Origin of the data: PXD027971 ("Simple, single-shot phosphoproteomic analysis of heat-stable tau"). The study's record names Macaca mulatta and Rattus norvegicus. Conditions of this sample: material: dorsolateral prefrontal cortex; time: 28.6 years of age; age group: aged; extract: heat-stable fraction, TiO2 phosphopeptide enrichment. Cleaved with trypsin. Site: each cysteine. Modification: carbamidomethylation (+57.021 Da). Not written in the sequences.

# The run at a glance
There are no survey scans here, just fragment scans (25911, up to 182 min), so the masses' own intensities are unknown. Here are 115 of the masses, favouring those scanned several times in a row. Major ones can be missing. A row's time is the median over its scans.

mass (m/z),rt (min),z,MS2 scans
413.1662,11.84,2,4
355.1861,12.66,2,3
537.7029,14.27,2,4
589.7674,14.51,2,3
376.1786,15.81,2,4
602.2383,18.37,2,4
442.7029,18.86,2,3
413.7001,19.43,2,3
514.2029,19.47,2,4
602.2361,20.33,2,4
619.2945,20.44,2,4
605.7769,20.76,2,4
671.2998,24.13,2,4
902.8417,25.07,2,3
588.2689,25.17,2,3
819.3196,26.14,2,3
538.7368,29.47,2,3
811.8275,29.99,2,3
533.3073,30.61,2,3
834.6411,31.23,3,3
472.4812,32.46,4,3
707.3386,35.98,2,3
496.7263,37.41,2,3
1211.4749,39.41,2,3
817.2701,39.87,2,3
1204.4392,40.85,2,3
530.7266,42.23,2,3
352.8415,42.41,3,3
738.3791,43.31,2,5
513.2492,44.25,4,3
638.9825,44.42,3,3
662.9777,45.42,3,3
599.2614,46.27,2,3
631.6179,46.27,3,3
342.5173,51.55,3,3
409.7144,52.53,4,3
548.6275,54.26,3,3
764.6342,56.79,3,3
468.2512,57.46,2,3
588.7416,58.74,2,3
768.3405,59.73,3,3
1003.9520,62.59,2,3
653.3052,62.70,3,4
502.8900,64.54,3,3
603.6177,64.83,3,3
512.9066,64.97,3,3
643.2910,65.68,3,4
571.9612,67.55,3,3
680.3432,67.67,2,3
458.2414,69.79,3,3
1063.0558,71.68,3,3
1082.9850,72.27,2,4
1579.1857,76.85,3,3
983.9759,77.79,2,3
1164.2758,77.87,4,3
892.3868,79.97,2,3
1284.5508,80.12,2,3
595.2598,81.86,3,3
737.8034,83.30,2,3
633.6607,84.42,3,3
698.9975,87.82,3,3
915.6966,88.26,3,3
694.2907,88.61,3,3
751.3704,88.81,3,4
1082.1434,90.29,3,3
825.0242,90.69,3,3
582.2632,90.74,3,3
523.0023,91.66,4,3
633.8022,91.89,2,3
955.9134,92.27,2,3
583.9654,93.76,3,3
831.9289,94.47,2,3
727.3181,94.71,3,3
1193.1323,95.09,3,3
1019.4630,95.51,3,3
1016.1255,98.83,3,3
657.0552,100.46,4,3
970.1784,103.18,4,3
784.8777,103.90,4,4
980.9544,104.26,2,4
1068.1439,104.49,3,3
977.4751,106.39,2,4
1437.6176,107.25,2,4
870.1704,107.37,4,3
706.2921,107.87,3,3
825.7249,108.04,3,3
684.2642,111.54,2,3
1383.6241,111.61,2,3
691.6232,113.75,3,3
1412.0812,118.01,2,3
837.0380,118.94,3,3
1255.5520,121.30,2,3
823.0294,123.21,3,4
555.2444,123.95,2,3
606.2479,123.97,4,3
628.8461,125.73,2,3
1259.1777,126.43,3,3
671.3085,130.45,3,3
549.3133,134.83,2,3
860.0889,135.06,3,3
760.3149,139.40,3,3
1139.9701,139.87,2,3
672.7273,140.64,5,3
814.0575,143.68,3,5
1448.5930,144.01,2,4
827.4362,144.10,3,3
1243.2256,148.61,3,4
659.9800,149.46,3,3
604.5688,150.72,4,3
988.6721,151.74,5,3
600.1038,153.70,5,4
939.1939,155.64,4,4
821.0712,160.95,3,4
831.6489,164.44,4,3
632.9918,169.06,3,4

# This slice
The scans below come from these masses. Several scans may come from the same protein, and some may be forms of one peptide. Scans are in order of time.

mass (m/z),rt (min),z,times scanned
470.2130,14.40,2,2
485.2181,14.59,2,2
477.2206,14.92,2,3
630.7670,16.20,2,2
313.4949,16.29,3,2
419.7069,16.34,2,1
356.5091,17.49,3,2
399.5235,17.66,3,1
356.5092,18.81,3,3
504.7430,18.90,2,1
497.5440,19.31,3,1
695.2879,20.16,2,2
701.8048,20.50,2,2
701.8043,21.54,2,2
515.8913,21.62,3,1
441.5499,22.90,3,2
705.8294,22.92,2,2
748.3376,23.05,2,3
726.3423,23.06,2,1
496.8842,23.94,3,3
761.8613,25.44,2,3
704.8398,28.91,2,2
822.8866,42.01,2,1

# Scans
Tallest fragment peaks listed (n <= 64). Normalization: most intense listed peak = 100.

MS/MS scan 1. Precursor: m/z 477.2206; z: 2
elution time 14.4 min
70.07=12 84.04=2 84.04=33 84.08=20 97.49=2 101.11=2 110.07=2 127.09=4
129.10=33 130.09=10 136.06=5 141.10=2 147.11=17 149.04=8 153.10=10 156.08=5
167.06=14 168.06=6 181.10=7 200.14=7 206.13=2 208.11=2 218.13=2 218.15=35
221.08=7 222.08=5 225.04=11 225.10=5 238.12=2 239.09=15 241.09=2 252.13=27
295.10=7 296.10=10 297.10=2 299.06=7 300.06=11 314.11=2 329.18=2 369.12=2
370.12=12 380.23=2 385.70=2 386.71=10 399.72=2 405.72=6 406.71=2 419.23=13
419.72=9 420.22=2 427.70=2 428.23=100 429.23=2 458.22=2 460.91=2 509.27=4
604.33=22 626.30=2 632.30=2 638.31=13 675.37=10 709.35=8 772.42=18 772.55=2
Call: T[Phospho]PAKEEAK 99%
Protein: Neurofilament heavy polypeptide (NEFH, A0A5F7ZGF5)
Interpreted peaks:
ion	m/z
y1	147.11
y2	218.15
y5	604.33
y6	675.37
y7	772.42
y7^2	386.71
y1-H2O	129.10
y1-NH3	130.09
y2-H2O	200.14
y3-H2O	329.18
y4-H2O	458.22
b2-H3PO4	181.10
b3-H3PO4	252.13
b4-H3PO4	380.23
b5-H3PO4	509.27
b6-H3PO4	638.31
b7-H3PO4	709.35
prec-H3PO4^2	428.23
Imm-P	70.07
Imm-E-H2O	84.04
Imm-K-NH3	84.08
Imm-K	101.11

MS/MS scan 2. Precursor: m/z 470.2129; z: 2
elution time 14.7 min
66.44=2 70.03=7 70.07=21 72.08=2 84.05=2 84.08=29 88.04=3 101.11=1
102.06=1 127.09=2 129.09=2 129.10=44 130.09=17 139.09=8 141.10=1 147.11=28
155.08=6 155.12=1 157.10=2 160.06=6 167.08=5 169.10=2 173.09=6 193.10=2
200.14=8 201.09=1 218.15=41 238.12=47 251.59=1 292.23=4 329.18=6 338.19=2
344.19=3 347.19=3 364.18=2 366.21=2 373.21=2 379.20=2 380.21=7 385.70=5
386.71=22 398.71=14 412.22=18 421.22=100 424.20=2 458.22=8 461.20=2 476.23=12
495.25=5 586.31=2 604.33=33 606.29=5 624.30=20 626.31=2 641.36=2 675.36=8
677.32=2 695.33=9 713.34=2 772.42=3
Call: S[Phospho]PAKEEAK 99%
Protein: Neurofilament heavy polypeptide (NEFH, A0A5F7ZGF5)
Interpreted peaks:
ion	m/z
y1	147.11
y2	218.15
y3	347.19
y4	476.23
y5	604.33
y6	675.36
y6^2	338.19
y7	772.42
y7^2	386.71
y1-H2O	129.10
y1-NH3	130.09
y2-H2O	200.14
y3-H2O	329.18
y4-H2O	458.22
b2-H3PO4	167.08
b3-H3PO4	238.12
b4-H3PO4	366.21
b5-H3PO4	495.25
b6-H3PO4	624.30
b7-H3PO4	695.33
prec-H3PO4^2	421.22
prec-H2O^2	461.20
int. PA-CO	141.10
int. PA	169.10
int. EA-CO	173.09
int. EA	201.09
int. PAKEEA	626.31
Imm-P	70.07
Imm-E-H2O	84.05
Imm-K-NH3	84.08
Imm-K	101.11
Imm-E	102.06

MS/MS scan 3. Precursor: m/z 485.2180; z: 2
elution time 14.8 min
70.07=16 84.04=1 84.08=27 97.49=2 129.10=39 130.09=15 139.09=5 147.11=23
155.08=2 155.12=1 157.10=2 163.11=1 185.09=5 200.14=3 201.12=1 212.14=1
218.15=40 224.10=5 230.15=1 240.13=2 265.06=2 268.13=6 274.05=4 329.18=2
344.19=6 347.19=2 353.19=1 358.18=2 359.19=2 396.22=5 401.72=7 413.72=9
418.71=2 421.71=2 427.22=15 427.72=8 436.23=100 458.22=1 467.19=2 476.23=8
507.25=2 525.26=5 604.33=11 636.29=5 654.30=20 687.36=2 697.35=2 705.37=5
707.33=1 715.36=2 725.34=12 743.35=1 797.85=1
Call: S[Phospho]PTKEEAK 99%
Protein: Neurofilament heavy polypeptide (NEFH, A0A5F7ZGF5)
Interpreted peaks:
ion	m/z
y1	147.11
y2	218.15
y3	347.19
y4	476.23
y5	604.33
y6	705.37
y6^2	353.19
y7^2	401.72
b2	265.06
y1-H2O	129.10
y1-NH3	130.09
y2-H2O	200.14
y2-NH3	201.12
y3-H2O	329.18
y4-H2O	458.22
y6-H2O	687.36
y6-H2O^2	344.19
b3-H3PO4	268.13
b4-H3PO4	396.22
b5-H3PO4	525.26
b6-H3PO4	654.30
b7-H3PO4	725.34
prec-H3PO4^2	436.23
int. TK-H2O	212.14
int. TK	230.15
int. TKE	359.19
Imm-P	70.07
Imm-E-H2O	84.04
Imm-K-NH3	84.08

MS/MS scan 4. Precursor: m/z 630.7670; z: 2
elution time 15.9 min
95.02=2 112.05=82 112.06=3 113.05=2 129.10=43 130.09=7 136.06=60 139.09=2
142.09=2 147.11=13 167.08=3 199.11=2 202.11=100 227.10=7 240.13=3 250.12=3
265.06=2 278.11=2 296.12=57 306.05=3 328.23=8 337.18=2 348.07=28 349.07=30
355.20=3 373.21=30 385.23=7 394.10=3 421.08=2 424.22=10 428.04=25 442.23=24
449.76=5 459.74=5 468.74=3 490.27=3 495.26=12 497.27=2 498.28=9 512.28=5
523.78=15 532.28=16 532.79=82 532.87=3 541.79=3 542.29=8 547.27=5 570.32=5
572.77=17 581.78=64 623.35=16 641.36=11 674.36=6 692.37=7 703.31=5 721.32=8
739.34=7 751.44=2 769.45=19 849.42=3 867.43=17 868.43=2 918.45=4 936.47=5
Call: S[Phospho]PEKAKS[Phospho]PEK 99%
Protein: Neurofilament heavy polypeptide (NEFH, A0A5F7ZGF5)
Interpreted peaks:
ion	m/z
y1	147.11
y3	373.21
y6	739.34
y7	867.43
y9^2	547.27
b2	265.06
b3	394.10
b6	721.32
y1-H2O	129.10
y1-NH3	130.09
y3-H2O	355.20
y4-H3PO4	442.23
y5-H3PO4	570.32
y6-H3PO4	641.36
y7-H3PO4	769.45
y7-H2O	849.42
y7-H3PO4^2	385.23
y8-H3PO4^2	449.76
y9-H3PO4^2	498.28
b2-H3PO4	167.08
b3-H3PO4	296.12
b4-H3PO4	424.22
b5-H3PO4	495.26
b6-H3PO4	623.35
b6-H2O	703.31
prec-H3PO4^2	581.78
int. KAK	328.23

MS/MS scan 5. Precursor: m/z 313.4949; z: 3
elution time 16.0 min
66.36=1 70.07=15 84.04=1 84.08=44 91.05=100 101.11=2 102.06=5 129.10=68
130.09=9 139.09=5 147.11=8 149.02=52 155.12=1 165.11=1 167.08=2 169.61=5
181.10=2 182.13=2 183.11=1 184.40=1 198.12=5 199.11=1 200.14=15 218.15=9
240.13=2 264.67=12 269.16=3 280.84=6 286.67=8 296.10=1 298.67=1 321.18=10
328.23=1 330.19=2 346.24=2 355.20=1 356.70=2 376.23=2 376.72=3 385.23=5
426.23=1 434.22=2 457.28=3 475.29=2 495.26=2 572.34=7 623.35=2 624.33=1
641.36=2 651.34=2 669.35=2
Call: AKS[Phospho]PEKAK 99%
Protein: Neurofilament heavy polypeptide (NEFH, A0A5F7ZGF5)
Interpreted peaks:
ion	m/z
y1	147.11
y2	218.15
y3	346.24
y4	475.29
y5	572.34
y5^2	286.67
y7^2	434.22
b2	200.14
y1-H2O	129.10
y1-NH3	130.09
y3-H2O	328.23
y3-NH3^2	165.11
y4-H2O	457.28
y6-H3PO4	641.36
y6-H3PO4^2	321.18
y7-H3PO4^2	385.23
b2-H2O	182.13
b2-NH3	183.11
b3-H3PO4	269.16
b5-H3PO4	495.26
b6-H3PO4	623.35
prec-H3PO4^3	280.84
int. PEK	355.20
int. PEKA	426.23
Imm-P	70.07
Imm-E-H2O	84.04
Imm-K-NH3	84.08
Imm-K	101.11
Imm-E	102.06

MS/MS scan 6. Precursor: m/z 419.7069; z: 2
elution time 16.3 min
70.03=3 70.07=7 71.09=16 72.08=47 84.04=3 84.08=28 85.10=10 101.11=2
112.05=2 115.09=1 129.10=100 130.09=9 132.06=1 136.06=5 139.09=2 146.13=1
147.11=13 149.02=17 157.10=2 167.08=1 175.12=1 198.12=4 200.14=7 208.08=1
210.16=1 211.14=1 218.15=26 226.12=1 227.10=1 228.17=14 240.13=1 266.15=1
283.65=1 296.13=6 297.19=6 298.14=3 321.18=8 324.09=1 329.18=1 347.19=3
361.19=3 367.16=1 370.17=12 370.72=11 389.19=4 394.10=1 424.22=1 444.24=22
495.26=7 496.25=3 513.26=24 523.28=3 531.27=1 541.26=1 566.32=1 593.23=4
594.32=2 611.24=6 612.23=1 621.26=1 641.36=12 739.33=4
Call: VKS[Phospho]PEAK 99%
Protein: Neurofilament heavy polypeptide (NEFH, A0A5F7ZGF5) (or a close relative)
Interpreted peaks:
ion	m/z
y1	147.11
y2	218.15
y3	347.19
y4	444.24
y5	611.24
y6	739.33
y6^2	370.17
b2	228.17
b5	621.26
y1-H2O	129.10
y1-NH3	130.09
y2-H2O	200.14
y3-H2O	329.18
y5-H3PO4	513.26
y5-H2O	593.23
y6-H3PO4	641.36
y6-H3PO4^2	321.18
b2-H2O	210.16
b2-NH3	211.14
b3-H3PO4	297.19
b5-H3PO4	523.28
b6-H3PO4	594.32
prec-H3PO4^2	370.72
int. PE	227.10
int. PEA	298.14
int. S[Phospho]PE	394.10
Imm-P	70.07
Imm-V	72.08
Imm-E-H2O	84.04
Imm-K-NH3	84.08
Imm-K	101.11

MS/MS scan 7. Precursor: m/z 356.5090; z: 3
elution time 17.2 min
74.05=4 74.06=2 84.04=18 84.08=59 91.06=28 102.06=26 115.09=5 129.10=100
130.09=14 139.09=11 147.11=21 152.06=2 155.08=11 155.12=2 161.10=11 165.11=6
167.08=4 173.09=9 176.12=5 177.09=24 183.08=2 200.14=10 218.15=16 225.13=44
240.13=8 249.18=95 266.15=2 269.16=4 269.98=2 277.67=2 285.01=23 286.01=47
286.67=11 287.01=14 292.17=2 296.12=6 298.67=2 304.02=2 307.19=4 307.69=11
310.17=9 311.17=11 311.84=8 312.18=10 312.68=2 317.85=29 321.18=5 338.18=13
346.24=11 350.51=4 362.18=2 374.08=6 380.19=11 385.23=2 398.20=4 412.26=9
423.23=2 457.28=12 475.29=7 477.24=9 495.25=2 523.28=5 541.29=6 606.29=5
Compared with scan 5, the neutral mass is about 129.04 Da heavier. The peaks in common include that scan's y1, y2, y3, y4 and y5^2.
Call: EAKS[Phospho]PEKAK 99%
Protein: Neurofilament heavy polypeptide (NEFH, A0A5F7ZGF5)
Interpreted peaks:
ion	m/z
y1	147.11
y1^2	74.06
y2	218.15
y3	346.24
y4	475.29
y5^2	286.67
y1-H2O	129.10
y1-NH3	130.09
y2-H2O	200.14
y3-NH3^2	165.11
y4-H2O	457.28
y5-H2O^2	277.67
y6-H3PO4^2	321.18
y7-H3PO4^2	385.23
b2-H2O	183.08
b3-H2O	311.17
b4-H3PO4	398.20
b5-H3PO4	495.25
a1	102.06
a2	173.09
prec-H2O^3	350.51
Imm-E-H2O	84.04
Imm-K-NH3	84.08

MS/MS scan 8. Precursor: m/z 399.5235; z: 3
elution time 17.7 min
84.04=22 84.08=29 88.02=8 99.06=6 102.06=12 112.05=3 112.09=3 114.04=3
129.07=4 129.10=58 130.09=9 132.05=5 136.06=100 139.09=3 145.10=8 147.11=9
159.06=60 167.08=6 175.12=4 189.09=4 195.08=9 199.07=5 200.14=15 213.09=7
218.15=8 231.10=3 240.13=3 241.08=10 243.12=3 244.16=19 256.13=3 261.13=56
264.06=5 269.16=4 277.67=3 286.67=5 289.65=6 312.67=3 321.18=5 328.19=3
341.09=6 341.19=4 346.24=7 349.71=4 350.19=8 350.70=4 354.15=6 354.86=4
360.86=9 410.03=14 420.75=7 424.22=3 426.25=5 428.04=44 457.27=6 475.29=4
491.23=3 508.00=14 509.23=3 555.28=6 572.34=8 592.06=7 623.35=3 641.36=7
Compared with scan 7, the neutral mass is about 129.04 Da heavier. The peaks in common include scan 7's y1, y2, y3, y4 and y5^2.
Call: EEAKS[Phospho]PEKAK 90%
Protein: Neurofilament heavy polypeptide (NEFH, A0A5F7ZGF5)
Interpreted peaks:
ion	m/z
y1	147.11
y2	218.15
y3	346.24
y4	475.29
y5	572.34
y5^2	286.67
y1-H2O	129.10
y1-NH3	130.09
y2-H2O	200.14
y4-H2O	457.27
y5-H2O^2	277.67
y6-H3PO4	641.36
y6-H3PO4^2	321.18
y8-H3PO4^2	420.75
b2-H2O	241.08
a1	102.06
a2	231.10
Imm-E-H2O	84.04
Imm-K-NH3	84.08

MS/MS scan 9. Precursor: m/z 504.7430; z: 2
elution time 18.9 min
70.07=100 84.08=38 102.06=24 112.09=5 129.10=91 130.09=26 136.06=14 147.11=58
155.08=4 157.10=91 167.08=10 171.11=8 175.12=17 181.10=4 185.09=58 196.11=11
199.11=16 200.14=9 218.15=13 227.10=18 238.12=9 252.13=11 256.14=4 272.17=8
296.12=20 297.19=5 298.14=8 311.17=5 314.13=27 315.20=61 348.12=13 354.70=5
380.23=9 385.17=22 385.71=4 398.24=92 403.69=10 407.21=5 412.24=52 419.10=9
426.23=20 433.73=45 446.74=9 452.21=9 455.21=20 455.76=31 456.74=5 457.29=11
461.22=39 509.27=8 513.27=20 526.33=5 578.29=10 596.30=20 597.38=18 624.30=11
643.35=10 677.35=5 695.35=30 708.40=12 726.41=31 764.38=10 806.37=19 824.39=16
Call: SPEAKT[Phospho]PAK 99%
Protein: Neurofilament heavy polypeptide (NEFH, A0A5F7ZGF5)
Interpreted peaks:
ion	m/z
y1	147.11
y2	218.15
y3	315.20
y6	695.35
y7	824.39
y8^2	461.22
b2	185.09
b3	314.13
b4	385.17
b5	513.27
y1-H2O	129.10
y1-NH3	130.09
y2-H2O	200.14
y3-H2O	297.19
y4-H3PO4	398.24
y5-H3PO4	526.33
y6-H3PO4	597.38
y7-H3PO4	726.41
y7-H2O	806.37
y7-H2O^2	403.69
y8-H3PO4^2	412.24
y8-H2O^2	452.21
b2-H2O	167.08
b3-H2O	296.12
b6-H3PO4	596.30
b8-H3PO4	764.38
a2	157.10
prec-H3PO4^2	455.76
int. PE-CO	199.11
int. PE	227.10
int. PEA	298.14
int. PEAK	426.23
Imm-P	70.07
Imm-K-NH3	84.08
Imm-E	102.06

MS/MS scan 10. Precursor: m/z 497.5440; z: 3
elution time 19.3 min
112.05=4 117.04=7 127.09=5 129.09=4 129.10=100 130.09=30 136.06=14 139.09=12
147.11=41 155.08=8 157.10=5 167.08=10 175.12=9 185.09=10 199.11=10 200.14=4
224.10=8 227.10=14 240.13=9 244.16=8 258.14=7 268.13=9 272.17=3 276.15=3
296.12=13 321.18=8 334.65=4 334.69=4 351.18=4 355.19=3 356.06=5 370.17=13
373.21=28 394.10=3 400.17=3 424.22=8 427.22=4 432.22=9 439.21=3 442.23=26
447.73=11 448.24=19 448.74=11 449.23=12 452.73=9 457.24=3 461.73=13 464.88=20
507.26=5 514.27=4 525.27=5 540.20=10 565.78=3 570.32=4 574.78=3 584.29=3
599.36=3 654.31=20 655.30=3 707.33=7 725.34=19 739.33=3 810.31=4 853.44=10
Call: S[Phospho]PTKEEAKS[Phospho]PEK 90%; else SPT[Phospho]KEEAKS[Phospho]PEK 5%
The doubt is over which residue is modified.
Protein: Neurofilament heavy polypeptide (NEFH, A0A5F7ZGF5)
Interpreted peaks for the first candidate:
ion	m/z
y1	147.11
y2	276.15
y3	373.21
y4	540.20
y5^2	334.65
y6	739.33
y6^2	370.17
y1-H2O	129.10
y1-NH3	130.09
y2-H2O	258.14
y3-H2O	355.19
y4-H3PO4	442.23
y5-H3PO4	570.32
y6-H3PO4^2	321.18
y9-H3PO4^2	514.27
b2-H3PO4	167.08
b3-H3PO4	268.13
b5-H3PO4	525.27
b6-H3PO4	654.31
b7-H3PO4	725.34
b8-H3PO4	853.44
b8-H3PO4^2	427.22
prec-H3PO4^3	464.88
int. PT	199.11
int. AK	200.14
int. PE	227.10
int. S[Phospho]PE	394.10

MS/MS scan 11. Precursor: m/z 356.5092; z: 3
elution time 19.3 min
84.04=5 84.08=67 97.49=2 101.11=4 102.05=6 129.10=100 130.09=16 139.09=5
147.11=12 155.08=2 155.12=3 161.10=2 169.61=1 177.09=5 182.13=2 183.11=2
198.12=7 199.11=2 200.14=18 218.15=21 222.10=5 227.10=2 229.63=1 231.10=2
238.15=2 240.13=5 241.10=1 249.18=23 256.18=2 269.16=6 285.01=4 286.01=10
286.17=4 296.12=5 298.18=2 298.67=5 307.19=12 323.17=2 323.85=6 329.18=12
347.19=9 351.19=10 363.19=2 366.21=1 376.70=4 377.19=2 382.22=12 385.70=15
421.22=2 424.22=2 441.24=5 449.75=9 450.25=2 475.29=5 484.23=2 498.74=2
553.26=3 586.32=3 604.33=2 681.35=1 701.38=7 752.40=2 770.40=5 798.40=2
Call: AKS[Phospho]PEKEAK 99%
Protein: Neurofilament heavy polypeptide (NEFH, A0A5F7ZGF5)
Interpreted peaks:
ion	m/z
y1	147.11
y2	218.15
y3	347.19
y4	475.29
y4^2	238.15
y5	604.33
y6	701.38
y6^2	351.19
y8^2	498.74
b2	200.14
y1-H2O	129.10
y1-NH3	130.09
y3-H2O	329.18
y4-NH3^2	229.63
y5-H2O	586.32
y7-H3PO4	770.40
y7-H3PO4^2	385.70
y8-H3PO4^2	449.75
b2-H2O	182.13
b2-NH3	183.11
b3-H3PO4	269.16
b4-H3PO4	366.21
b7-H3PO4^2	376.70
prec-H3PO4^3	323.85
Imm-E-H2O	84.04
Imm-K-NH3	84.08
Imm-K	101.11
Imm-E	102.05

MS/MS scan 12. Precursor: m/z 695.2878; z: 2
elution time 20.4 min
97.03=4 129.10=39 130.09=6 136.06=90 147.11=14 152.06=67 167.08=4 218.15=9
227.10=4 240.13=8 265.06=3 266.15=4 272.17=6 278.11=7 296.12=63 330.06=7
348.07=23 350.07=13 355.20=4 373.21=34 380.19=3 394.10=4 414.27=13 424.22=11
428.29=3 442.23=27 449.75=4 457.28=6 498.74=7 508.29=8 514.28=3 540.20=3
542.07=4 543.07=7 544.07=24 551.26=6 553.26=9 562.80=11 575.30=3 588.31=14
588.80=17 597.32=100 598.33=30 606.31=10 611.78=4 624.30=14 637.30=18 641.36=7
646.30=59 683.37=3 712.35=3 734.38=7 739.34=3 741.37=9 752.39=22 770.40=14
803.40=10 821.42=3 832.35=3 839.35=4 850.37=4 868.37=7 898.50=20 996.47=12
Call: S[Phospho]PEKEAKS[Phospho]PEK 99%
Protein: Neurofilament heavy polypeptide (NEFH, A0A5F7ZGF5)
Interpreted peaks:
ion	m/z
y1	147.11
y3	373.21
y4	540.20
y6	739.34
y7	868.37
y8	996.47
y8^2	498.74
y10^2	611.78
b2	265.06
b3	394.10
b7	850.37
y1-H2O	129.10
y1-NH3	130.09
y3-H2O	355.20
y4-H3PO4	442.23
y6-H3PO4	641.36
y7-H3PO4	770.40
y8-H3PO4	898.50
y8-H3PO4^2	449.75
y9-H3PO4^2	514.28
y10-H3PO4^2	562.80
b2-H3PO4	167.08
b3-H3PO4	296.12
b4-H3PO4	424.22
b5-H3PO4	553.26
b6-H3PO4	624.30
b7-H3PO4	752.39
b7-H2O	832.35
prec-H3PO4^2	646.30
int. KEAK	457.28
int. PEKEAK	683.37

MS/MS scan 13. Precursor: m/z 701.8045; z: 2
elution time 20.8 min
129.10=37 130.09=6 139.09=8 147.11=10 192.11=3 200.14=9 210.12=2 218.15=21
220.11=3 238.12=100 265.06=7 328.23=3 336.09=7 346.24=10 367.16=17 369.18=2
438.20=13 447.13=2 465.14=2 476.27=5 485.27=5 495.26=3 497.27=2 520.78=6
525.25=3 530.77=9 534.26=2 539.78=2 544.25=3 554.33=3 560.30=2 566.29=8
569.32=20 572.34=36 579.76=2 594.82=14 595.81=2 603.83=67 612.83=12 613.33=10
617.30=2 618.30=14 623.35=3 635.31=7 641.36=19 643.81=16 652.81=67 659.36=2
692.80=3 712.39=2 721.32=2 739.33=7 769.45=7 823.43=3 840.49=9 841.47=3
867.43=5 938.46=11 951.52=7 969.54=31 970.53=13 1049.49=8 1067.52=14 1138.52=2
Relative to scan 7, the neutral mass is about 335.09 Da heavier. Recurring here: scan 7's y1, y2 and y3.
Call: S[Phospho]PAEAKS[Phospho]PEKAK 99%
Protein: Neurofilament heavy polypeptide (NEFH, A0A5F7ZGF5)
Interpreted peaks:
ion	m/z
y1	147.11
y2	218.15
y3	346.24
y5	572.34
y6	739.33
y7	867.43
y8	938.46
y9	1067.52
y9^2	534.26
y11^2	618.30
b2	265.06
b3	336.09
b4	465.14
y1-H2O	129.10
y1-NH3	130.09
y2-H2O	200.14
y3-H2O	328.23
y5-H2O	554.33
y6-H3PO4	641.36
y6-H2O	721.32
y7-H3PO4	769.45
y8-H3PO4	840.49
y9-H3PO4	969.54
y9-H2O	1049.49
y9-H3PO4^2	485.27
y9-H2O^2	525.25
y10-H3PO4^2	520.78
y11-H3PO4^2	569.32
b3-H3PO4	238.12
b4-H3PO4	367.16
b4-H2O	447.13
b5-H3PO4	438.20
b6-H3PO4	566.29
b10-H3PO4^2	544.25
b11-H3PO4^2	579.76
prec-H3PO4^2	652.81
prec-H2O^2	692.80
int. PAEA	369.18
int. PAEAK	497.27

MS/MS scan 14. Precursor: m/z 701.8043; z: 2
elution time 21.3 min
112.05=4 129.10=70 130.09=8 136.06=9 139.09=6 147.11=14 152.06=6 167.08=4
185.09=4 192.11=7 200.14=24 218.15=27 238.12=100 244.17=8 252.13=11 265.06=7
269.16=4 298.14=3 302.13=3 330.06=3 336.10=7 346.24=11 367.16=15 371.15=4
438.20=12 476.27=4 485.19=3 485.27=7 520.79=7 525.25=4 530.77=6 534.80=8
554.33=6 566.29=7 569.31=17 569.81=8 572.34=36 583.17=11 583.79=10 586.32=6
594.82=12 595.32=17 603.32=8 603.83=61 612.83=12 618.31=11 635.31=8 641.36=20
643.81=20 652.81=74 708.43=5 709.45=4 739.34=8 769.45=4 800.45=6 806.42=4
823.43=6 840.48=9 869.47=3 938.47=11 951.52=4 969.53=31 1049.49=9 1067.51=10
The same precursor as scan 13. The peaks in common include scan 13's y1, y2, y3, y5, y6, y8, y9 and y11^2.
Call: S[Phospho]PAEAKS[Phospho]PEKAK 99%
Protein: Neurofilament heavy polypeptide (NEFH, A0A5F7ZGF5)
Interpreted peaks:
ion	m/z
y1	147.11
y2	218.15
y3	346.24
y5	572.34
y6	739.34
y8	938.47
y9	1067.51
y11^2	618.31
b2	265.06
b3	336.10
y1-H2O	129.10
y1-NH3	130.09
y2-H2O	200.14
y5-H2O	554.33
y6-H3PO4	641.36
y7-H3PO4	769.45
y9-H3PO4	969.53
y9-H2O	1049.49
y9-H3PO4^2	485.27
y9-H2O^2	525.25
y10-H3PO4^2	520.79
y11-H3PO4^2	569.31
b2-H3PO4	167.08
b3-H3PO4	238.12
b4-H3PO4	367.16
b5-H3PO4	438.20
b6-H3PO4	566.29
prec-H3PO4^2	652.81
int. PAE	298.14

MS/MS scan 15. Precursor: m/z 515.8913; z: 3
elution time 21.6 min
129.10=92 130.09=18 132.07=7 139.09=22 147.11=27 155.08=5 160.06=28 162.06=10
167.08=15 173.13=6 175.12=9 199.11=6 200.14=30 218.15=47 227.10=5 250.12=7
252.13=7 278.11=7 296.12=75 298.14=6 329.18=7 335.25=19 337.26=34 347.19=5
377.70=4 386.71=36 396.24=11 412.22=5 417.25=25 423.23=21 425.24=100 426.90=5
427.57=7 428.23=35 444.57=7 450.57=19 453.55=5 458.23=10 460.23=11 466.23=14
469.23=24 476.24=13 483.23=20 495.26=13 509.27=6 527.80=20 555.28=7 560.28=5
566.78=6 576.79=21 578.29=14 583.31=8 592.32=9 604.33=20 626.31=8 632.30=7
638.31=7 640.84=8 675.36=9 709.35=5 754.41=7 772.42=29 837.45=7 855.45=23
Relative to scan 1, this peptide measures about 592.23 Da heavier. Shared peaks include that scan's y1, y2, y5, y6, y7 and y7^2.
Call: S[Phospho]PEAKT[Phospho]PAKEEAK 99%
Protein: Neurofilament heavy polypeptide (NEFH, A0A5F7ZGF5)
Interpreted peaks:
ion	m/z
y1	147.11
y2	218.15
y3	347.19
y4	476.24
y5	604.33
y6	675.36
y7	772.42
y7^2	386.71
y10^2	576.79
y12^3	460.23
y1-H2O	129.10
y1-NH3	130.09
y2-H2O	200.14
y3-H2O	329.18
y4-H2O	458.23
y7-H2O	754.41
y7-H2O^2	377.70
y8-H3PO4	855.45
y8-H3PO4^2	428.23
y10-H3PO4^2	527.80
y11-H3PO4^2	592.32
y11-H2O^2	632.30
y12-H3PO4^2	640.84
b2-H3PO4	167.08
b3-H3PO4	296.12
b5-H3PO4	495.26
prec-H3PO4^3	483.23
int. PE-CO	199.11
int. PE	227.10
int. PEA	298.14
int. PAKEE	555.28
int. PAKEEA	626.31

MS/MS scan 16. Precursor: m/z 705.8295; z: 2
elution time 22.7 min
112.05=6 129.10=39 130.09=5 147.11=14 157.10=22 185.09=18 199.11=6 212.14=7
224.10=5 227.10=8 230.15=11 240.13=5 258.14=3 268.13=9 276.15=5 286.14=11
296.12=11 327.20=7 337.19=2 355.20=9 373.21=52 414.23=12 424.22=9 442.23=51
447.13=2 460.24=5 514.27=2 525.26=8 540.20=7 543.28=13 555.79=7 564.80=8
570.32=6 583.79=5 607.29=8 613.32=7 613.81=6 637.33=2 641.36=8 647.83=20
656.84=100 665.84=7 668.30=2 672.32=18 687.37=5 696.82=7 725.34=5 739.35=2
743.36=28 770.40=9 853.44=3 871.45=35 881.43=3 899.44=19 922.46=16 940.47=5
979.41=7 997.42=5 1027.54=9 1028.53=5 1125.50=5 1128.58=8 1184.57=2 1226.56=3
Against scan 10, this peptide measures about 79.97 Da lighter. Shared peaks include scan 10's y1, y2, y3 and y4.
Call: SPTKEEAKS[Phospho]PEK 99%
Protein: Neurofilament heavy polypeptide (NEFH, A0A5F7ZGF5)
Interpreted peaks:
ion	m/z
y1	147.11
y2	276.15
y3	373.21
y4	540.20
y5	668.30
y8	997.42
y9	1125.50
y10	1226.56
b2	185.09
b3	286.14
b4	414.23
b5	543.28
b6	672.32
b7	743.36
b8	871.45
y1-H2O	129.10
y1-NH3	130.09
y3-H2O	355.20
y4-H3PO4	442.23
y5-H3PO4	570.32
y6-H3PO4	641.36
y7-H3PO4	770.40
y8-H3PO4	899.44
y8-H2O	979.41
y9-H3PO4	1027.54
y9-H3PO4^2	514.27
y10-H3PO4	1128.58
y10-H3PO4^2	564.80
y11-H3PO4^2	613.32
b3-H2O	268.13
b5-H2O	525.26
b7-H2O	725.34
b8-H2O	853.44
b9-H3PO4	940.47
b11-H3PO4^2	583.79
a2	157.10
a3	258.14
prec-H3PO4^2	656.84
prec-H2O^2	696.82
int. PT	199.11
int. TK-H2O	212.14
int. PE	227.10
int. TK	230.15
int. PTK	327.20

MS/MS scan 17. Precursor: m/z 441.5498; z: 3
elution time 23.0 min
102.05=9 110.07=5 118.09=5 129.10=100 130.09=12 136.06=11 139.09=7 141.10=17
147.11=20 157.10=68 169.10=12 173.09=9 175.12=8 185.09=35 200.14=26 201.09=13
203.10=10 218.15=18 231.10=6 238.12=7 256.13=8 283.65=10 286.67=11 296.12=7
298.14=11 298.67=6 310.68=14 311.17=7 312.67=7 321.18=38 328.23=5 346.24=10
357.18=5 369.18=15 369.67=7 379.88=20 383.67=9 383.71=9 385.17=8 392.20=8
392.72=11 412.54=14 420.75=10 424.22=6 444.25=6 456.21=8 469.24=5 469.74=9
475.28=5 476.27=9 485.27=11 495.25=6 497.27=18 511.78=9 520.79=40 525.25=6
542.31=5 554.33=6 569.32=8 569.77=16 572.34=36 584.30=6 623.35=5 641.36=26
Compared with scan 14, this peptide measures about 79.97 Da lighter. Recurring here: that scan's y1, y2, y3 and y5. Shifted by that mass: that scan's b2 to 185.09, b3 to 256.13.
Call: SPAEAKS[Phospho]PEKAK 99%
Protein: Neurofilament heavy polypeptide (NEFH, A0A5F7ZGF5)
Interpreted peaks:
ion	m/z
y1	147.11
y2	218.15
y3	346.24
y4	475.28
y5	572.34
y5^2	286.67
y8^2	469.74
y10^2	569.77
y11^3	412.54
b2	185.09
b3	256.13
b4	385.17
b5	456.21
b6	584.30
y1-H2O	129.10
y1-NH3	130.09
y2-H2O	200.14
y3-H2O	328.23
y5-H2O	554.33
y6-H3PO4	641.36
y6-H3PO4^2	321.18
y8-H3PO4^2	420.75
y9-H3PO4^2	485.27
y9-H2O^2	525.25
y10-H3PO4^2	520.79
y11-H3PO4^2	569.32
b3-H2O	238.12
b6-H2O^2	283.65
a2	157.10
a4	357.18
int. PA-CO	141.10
int. PA	169.10
int. AE-CO	173.09
int. AE	201.09
int. PAE	298.14
int. PAEA	369.18
int. PAEAK	497.27
Imm-E	102.05

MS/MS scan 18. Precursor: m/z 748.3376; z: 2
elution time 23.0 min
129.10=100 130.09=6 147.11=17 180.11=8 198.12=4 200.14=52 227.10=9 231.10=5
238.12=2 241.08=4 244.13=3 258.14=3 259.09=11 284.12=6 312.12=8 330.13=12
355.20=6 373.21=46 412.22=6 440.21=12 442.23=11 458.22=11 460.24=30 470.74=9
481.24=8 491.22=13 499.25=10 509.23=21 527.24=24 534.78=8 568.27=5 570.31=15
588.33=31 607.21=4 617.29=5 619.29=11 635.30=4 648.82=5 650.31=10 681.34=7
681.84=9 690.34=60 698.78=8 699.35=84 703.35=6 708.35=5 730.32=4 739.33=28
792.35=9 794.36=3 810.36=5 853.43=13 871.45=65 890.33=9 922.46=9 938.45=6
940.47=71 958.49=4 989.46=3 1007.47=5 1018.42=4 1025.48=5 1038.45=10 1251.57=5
Call: EEAKS[Phospho]PADKSPEK 99%
Protein: Neurofilament heavy polypeptide (NEFH, A0A5F7ZGF5)
Interpreted peaks:
ion	m/z
y1	147.11
y3	373.21
y4	460.24
y5	588.33
y6	703.35
y8	871.45
y9	1038.45
y11^2	619.29
b2	259.09
b3	330.13
b4	458.22
y1-H2O	129.10
y1-NH3	130.09
y2-H2O	258.14
y3-H2O	355.20
y4-H2O	442.23
y8-H2O	853.43
y9-H3PO4	940.47
y9-H3PO4^2	470.74
y10-H3PO4^2	534.78
y11-H3PO4^2	570.31
b2-H2O	241.08
b3-H2O	312.12
b4-H2O	440.21
b5-H3PO4	527.24
b5-H2O	607.21
b8-H3PO4	810.36
b8-H2O	890.33
b9-H3PO4	938.45
b9-H2O	1018.42
b12-H3PO4	1251.57
a2	231.10
prec-H3PO4^2	699.35
prec-H2O^2	739.33
int. AK	200.14
int. PE	227.10
int. DK	244.13
int. PAD	284.12
int. PADK	412.22
int. PADKS	499.25

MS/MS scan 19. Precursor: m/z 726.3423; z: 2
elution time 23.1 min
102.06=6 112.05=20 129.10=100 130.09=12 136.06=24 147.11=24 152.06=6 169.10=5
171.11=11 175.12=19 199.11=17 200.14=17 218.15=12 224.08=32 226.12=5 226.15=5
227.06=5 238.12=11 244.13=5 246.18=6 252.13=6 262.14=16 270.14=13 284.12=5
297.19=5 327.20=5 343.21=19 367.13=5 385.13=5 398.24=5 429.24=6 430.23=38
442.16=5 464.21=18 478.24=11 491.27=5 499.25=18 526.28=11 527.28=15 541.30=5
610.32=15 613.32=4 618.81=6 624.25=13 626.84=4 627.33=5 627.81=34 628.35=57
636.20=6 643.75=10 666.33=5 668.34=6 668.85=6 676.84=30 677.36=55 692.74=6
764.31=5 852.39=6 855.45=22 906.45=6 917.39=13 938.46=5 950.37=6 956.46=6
Call: TPAKEEAKS[Phospho]PADK 99%
Protein: Neurofilament heavy polypeptide (NEFH, A0A5F7ZGF5)
Interpreted peaks:
ion	m/z
y1	147.11
y2	262.14
y4	430.23
b2	199.11
b3	270.14
b4	398.24
b5	527.28
b8	855.45
y1-H2O	129.10
y1-NH3	130.09
y2-H2O	244.13
y5-H3PO4	499.25
y9-H3PO4	956.46
b3-H2O	252.13
a2	171.11
prec-H3PO4^2	677.36
int. PAD	284.12
int. PAK	297.19
Imm-E	102.06

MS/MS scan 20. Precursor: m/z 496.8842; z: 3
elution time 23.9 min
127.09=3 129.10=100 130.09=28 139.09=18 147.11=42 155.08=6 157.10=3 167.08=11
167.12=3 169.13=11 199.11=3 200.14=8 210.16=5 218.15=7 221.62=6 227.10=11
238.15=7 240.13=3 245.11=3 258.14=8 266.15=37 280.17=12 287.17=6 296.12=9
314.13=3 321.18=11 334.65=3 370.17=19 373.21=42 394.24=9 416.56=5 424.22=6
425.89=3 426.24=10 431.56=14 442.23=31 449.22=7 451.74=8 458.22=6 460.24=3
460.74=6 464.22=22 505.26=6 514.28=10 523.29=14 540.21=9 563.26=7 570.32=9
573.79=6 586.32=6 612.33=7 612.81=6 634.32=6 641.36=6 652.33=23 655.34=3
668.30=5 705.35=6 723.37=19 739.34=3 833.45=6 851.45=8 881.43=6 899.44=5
Call: S[Phospho]PVKEEAKS[Phospho]PEK 99%
Protein: Neurofilament heavy polypeptide (NEFH, A0A5F7ZGF5)
Interpreted peaks:
ion	m/z
y1	147.11
y3	373.21
y4	540.21
y5	668.30
y5^2	334.65
y6	739.34
y6^2	370.17
y9^2	563.26
y1-H2O	129.10
y1-NH3	130.09
y2-H2O	258.14
y4-H3PO4	442.23
y4-H3PO4^2	221.62
y5-H3PO4	570.32
y6-H3PO4	641.36
y6-H3PO4^2	321.18
y8-H3PO4	899.44
y9-H3PO4^2	514.28
y11-H3PO4^2	612.33
b2-H3PO4	167.08
b3-H3PO4	266.15
b4-H3PO4	394.24
b5-H3PO4	523.29
b6-H3PO4	652.33
b7-H3PO4	723.37
b8-H3PO4	851.45
b8-H3PO4^2	426.24
prec-H3PO4^3	464.22
int. PE-CO	199.11
int. AK	200.14
int. PE	227.10
int. KEEA	458.22

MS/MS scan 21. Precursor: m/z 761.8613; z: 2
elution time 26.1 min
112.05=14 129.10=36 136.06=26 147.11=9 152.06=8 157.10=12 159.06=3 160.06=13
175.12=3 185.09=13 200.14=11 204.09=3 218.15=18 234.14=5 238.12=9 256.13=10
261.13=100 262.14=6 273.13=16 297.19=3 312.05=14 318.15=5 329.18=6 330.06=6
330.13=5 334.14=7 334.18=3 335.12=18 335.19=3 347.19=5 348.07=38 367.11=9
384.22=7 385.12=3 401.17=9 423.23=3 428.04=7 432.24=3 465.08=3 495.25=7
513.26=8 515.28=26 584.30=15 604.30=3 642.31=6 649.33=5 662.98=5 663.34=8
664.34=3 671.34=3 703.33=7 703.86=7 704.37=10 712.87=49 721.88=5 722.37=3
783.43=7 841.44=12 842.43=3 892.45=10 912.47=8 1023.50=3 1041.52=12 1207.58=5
Against scan 2, this peptide measures about 583.30 Da heavier. Shared peaks include scan 2's y1, y2 and y3.
Call: SPAKEEAKS[Phospho]PAEAK 99%
Protein: Neurofilament heavy polypeptide (NEFH, A0A5F7ZGF5)
Interpreted peaks:
ion	m/z
y1	147.11
y2	218.15
y3	347.19
y5	515.28
b2	185.09
b3	256.13
b4	384.22
b5	513.26
b6	642.31
b8	841.44
y1-H2O	129.10
y2-H2O	200.14
y3-H2O	329.18
y6-H3PO4	584.30
y8-H3PO4	783.43
y9-H3PO4	912.47
y10-H3PO4	1041.52
b3-H2O	238.12
b5-H2O	495.25
b12-H3PO4^2	604.30
a2	157.10
prec-H3PO4^2	712.87
int. PAK	297.19
int. EEA	330.13

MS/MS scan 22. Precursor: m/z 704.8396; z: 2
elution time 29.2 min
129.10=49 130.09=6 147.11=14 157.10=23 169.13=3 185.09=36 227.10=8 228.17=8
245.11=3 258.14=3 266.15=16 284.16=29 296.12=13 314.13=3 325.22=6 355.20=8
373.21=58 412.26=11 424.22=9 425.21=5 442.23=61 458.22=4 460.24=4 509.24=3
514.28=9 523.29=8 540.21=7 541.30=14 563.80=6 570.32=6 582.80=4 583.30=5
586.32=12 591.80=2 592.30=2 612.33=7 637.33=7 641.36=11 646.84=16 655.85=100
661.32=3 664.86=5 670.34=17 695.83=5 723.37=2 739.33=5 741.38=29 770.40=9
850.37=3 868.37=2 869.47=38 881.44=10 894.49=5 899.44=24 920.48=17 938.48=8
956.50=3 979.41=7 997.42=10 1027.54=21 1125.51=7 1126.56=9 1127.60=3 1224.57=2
Compared with scan 20, the neutral mass is about 79.97 Da lighter. Shared peaks include scan 20's y1, y3, y4 and y6.
Call: SPVKEEAKS[Phospho]PEK 99%
Protein: Neurofilament heavy polypeptide (NEFH, A0A5F7ZGF5)
Interpreted peaks:
ion	m/z
y1	147.11
y3	373.21
y4	540.21
y6	739.33
y7	868.37
y8	997.42
y9	1125.51
y11^2	661.32
b2	185.09
b3	284.16
b4	412.26
b5	541.30
b6	670.34
b7	741.38
b8	869.47
y1-H2O	129.10
y1-NH3	130.09
y2-H2O	258.14
y3-H2O	355.20
y4-H3PO4	442.23
y5-H3PO4	570.32
y6-H3PO4	641.36
y7-H3PO4	770.40
y7-H2O	850.37
y8-H3PO4	899.44
y8-H2O	979.41
y9-H3PO4	1027.54
y9-H3PO4^2	514.28
y10-H3PO4^2	563.80
y11-H3PO4^2	612.33
b3-H2O	266.15
b5-H2O	523.29
b7-H2O	723.37
b9-H3PO4	938.48
b11-H3PO4^2	582.80
a2	157.10
prec-H3PO4^2	655.85
prec-H2O^2	695.83
int. PE	227.10
int. VK	228.17
int. PVK	325.22
int. KEEA	458.22
b11-H3PO4^2 isotope	583.30

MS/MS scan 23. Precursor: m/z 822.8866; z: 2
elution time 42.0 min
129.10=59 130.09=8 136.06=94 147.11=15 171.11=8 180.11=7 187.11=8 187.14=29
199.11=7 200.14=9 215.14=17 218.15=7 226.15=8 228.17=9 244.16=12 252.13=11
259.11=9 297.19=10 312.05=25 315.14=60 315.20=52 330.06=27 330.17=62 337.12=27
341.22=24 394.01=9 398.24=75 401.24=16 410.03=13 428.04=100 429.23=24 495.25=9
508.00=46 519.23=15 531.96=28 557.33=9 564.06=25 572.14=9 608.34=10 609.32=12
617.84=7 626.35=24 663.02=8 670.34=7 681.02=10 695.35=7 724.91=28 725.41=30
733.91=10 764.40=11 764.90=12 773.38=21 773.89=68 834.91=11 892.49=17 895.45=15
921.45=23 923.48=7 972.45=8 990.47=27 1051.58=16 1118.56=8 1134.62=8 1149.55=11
Against scan 9, the neutral mass is about 636.29 Da heavier. The peaks in common include scan 9's y1, y2, y3 and y6. Moved by the same mass: that scan's b5 to 1149.55 (b10 here).
Call: TLDVKS[Phospho]PEAKT[Phospho]PAK 99%
Protein: Neurofilament heavy polypeptide (NEFH, A0A5F7ZGF5)
Interpreted peaks:
ion	m/z
y1	147.11
y2	218.15
y3	315.20
y6	695.35
y8	921.45
b2	215.14
b3	330.17
b4	429.23
b5	557.33
b10	1149.55
y1-H2O	129.10
y1-NH3	130.09
y2-H2O	200.14
y3-H2O	297.19
y4-H3PO4	398.24
y9-H3PO4	990.47
y10-H3PO4	1118.56
b6-H3PO4	626.35
b9-H3PO4	923.48
b10-H3PO4	1051.58
a2	187.14
a4	401.24
prec-H3PO4^2	773.89

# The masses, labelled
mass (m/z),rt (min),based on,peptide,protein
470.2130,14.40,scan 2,S[Phospho]PAKEEAK,NEFH
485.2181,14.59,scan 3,S[Phospho]PTKEEAK,NEFH
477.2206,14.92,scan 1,T[Phospho]PAKEEAK,NEFH
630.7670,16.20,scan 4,S[Phospho]PEKAKS[Phospho]PEK,NEFH
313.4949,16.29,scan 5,AKS[Phospho]PEKAK,NEFH
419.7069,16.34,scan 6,VKS[Phospho]PEAK,NEFH (or a close relative)
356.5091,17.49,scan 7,EAKS[Phospho]PEKAK,NEFH
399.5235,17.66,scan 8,EEAKS[Phospho]PEKAK,NEFH
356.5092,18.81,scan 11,AKS[Phospho]PEKEAK,NEFH
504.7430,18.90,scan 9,SPEAKT[Phospho]PAK,NEFH
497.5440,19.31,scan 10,S[Phospho]PTKEEAKS[Phospho]PEK (site uncertain),NEFH
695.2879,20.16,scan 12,S[Phospho]PEKEAKS[Phospho]PEK,NEFH
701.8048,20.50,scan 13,S[Phospho]PAEAKS[Phospho]PEKAK,NEFH
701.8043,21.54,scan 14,S[Phospho]PAEAKS[Phospho]PEKAK,NEFH
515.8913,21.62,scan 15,S[Phospho]PEAKT[Phospho]PAKEEAK,NEFH
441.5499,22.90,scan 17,SPAEAKS[Phospho]PEKAK,NEFH
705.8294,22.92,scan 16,SPTKEEAKS[Phospho]PEK,NEFH
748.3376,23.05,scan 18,EEAKS[Phospho]PADKSPEK,NEFH
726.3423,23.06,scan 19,TPAKEEAKS[Phospho]PADK,NEFH
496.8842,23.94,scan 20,S[Phospho]PVKEEAKS[Phospho]PEK,NEFH
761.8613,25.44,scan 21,SPAKEEAKS[Phospho]PAEAK,NEFH
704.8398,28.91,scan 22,SPVKEEAKS[Phospho]PEK,NEFH
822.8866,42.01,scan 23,TLDVKS[Phospho]PEAKT[Phospho]PAK,NEFH

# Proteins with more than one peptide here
- Scans 1, 2, 3, 4, 5, 6, 7, 8, 9, 10, 11, 12, 13, 14, 15, 16, 17, 18, 19, 20, 21, 22 and 23: 19 peptides of Neurofilament heavy polypeptide (NEFH, A0A5F7ZGF5). These scans cover residues 552-565, 594-605, 626-650, 653-664 and 755-781 of its 1017 residues. 1 of the peptides could also come from a close relative.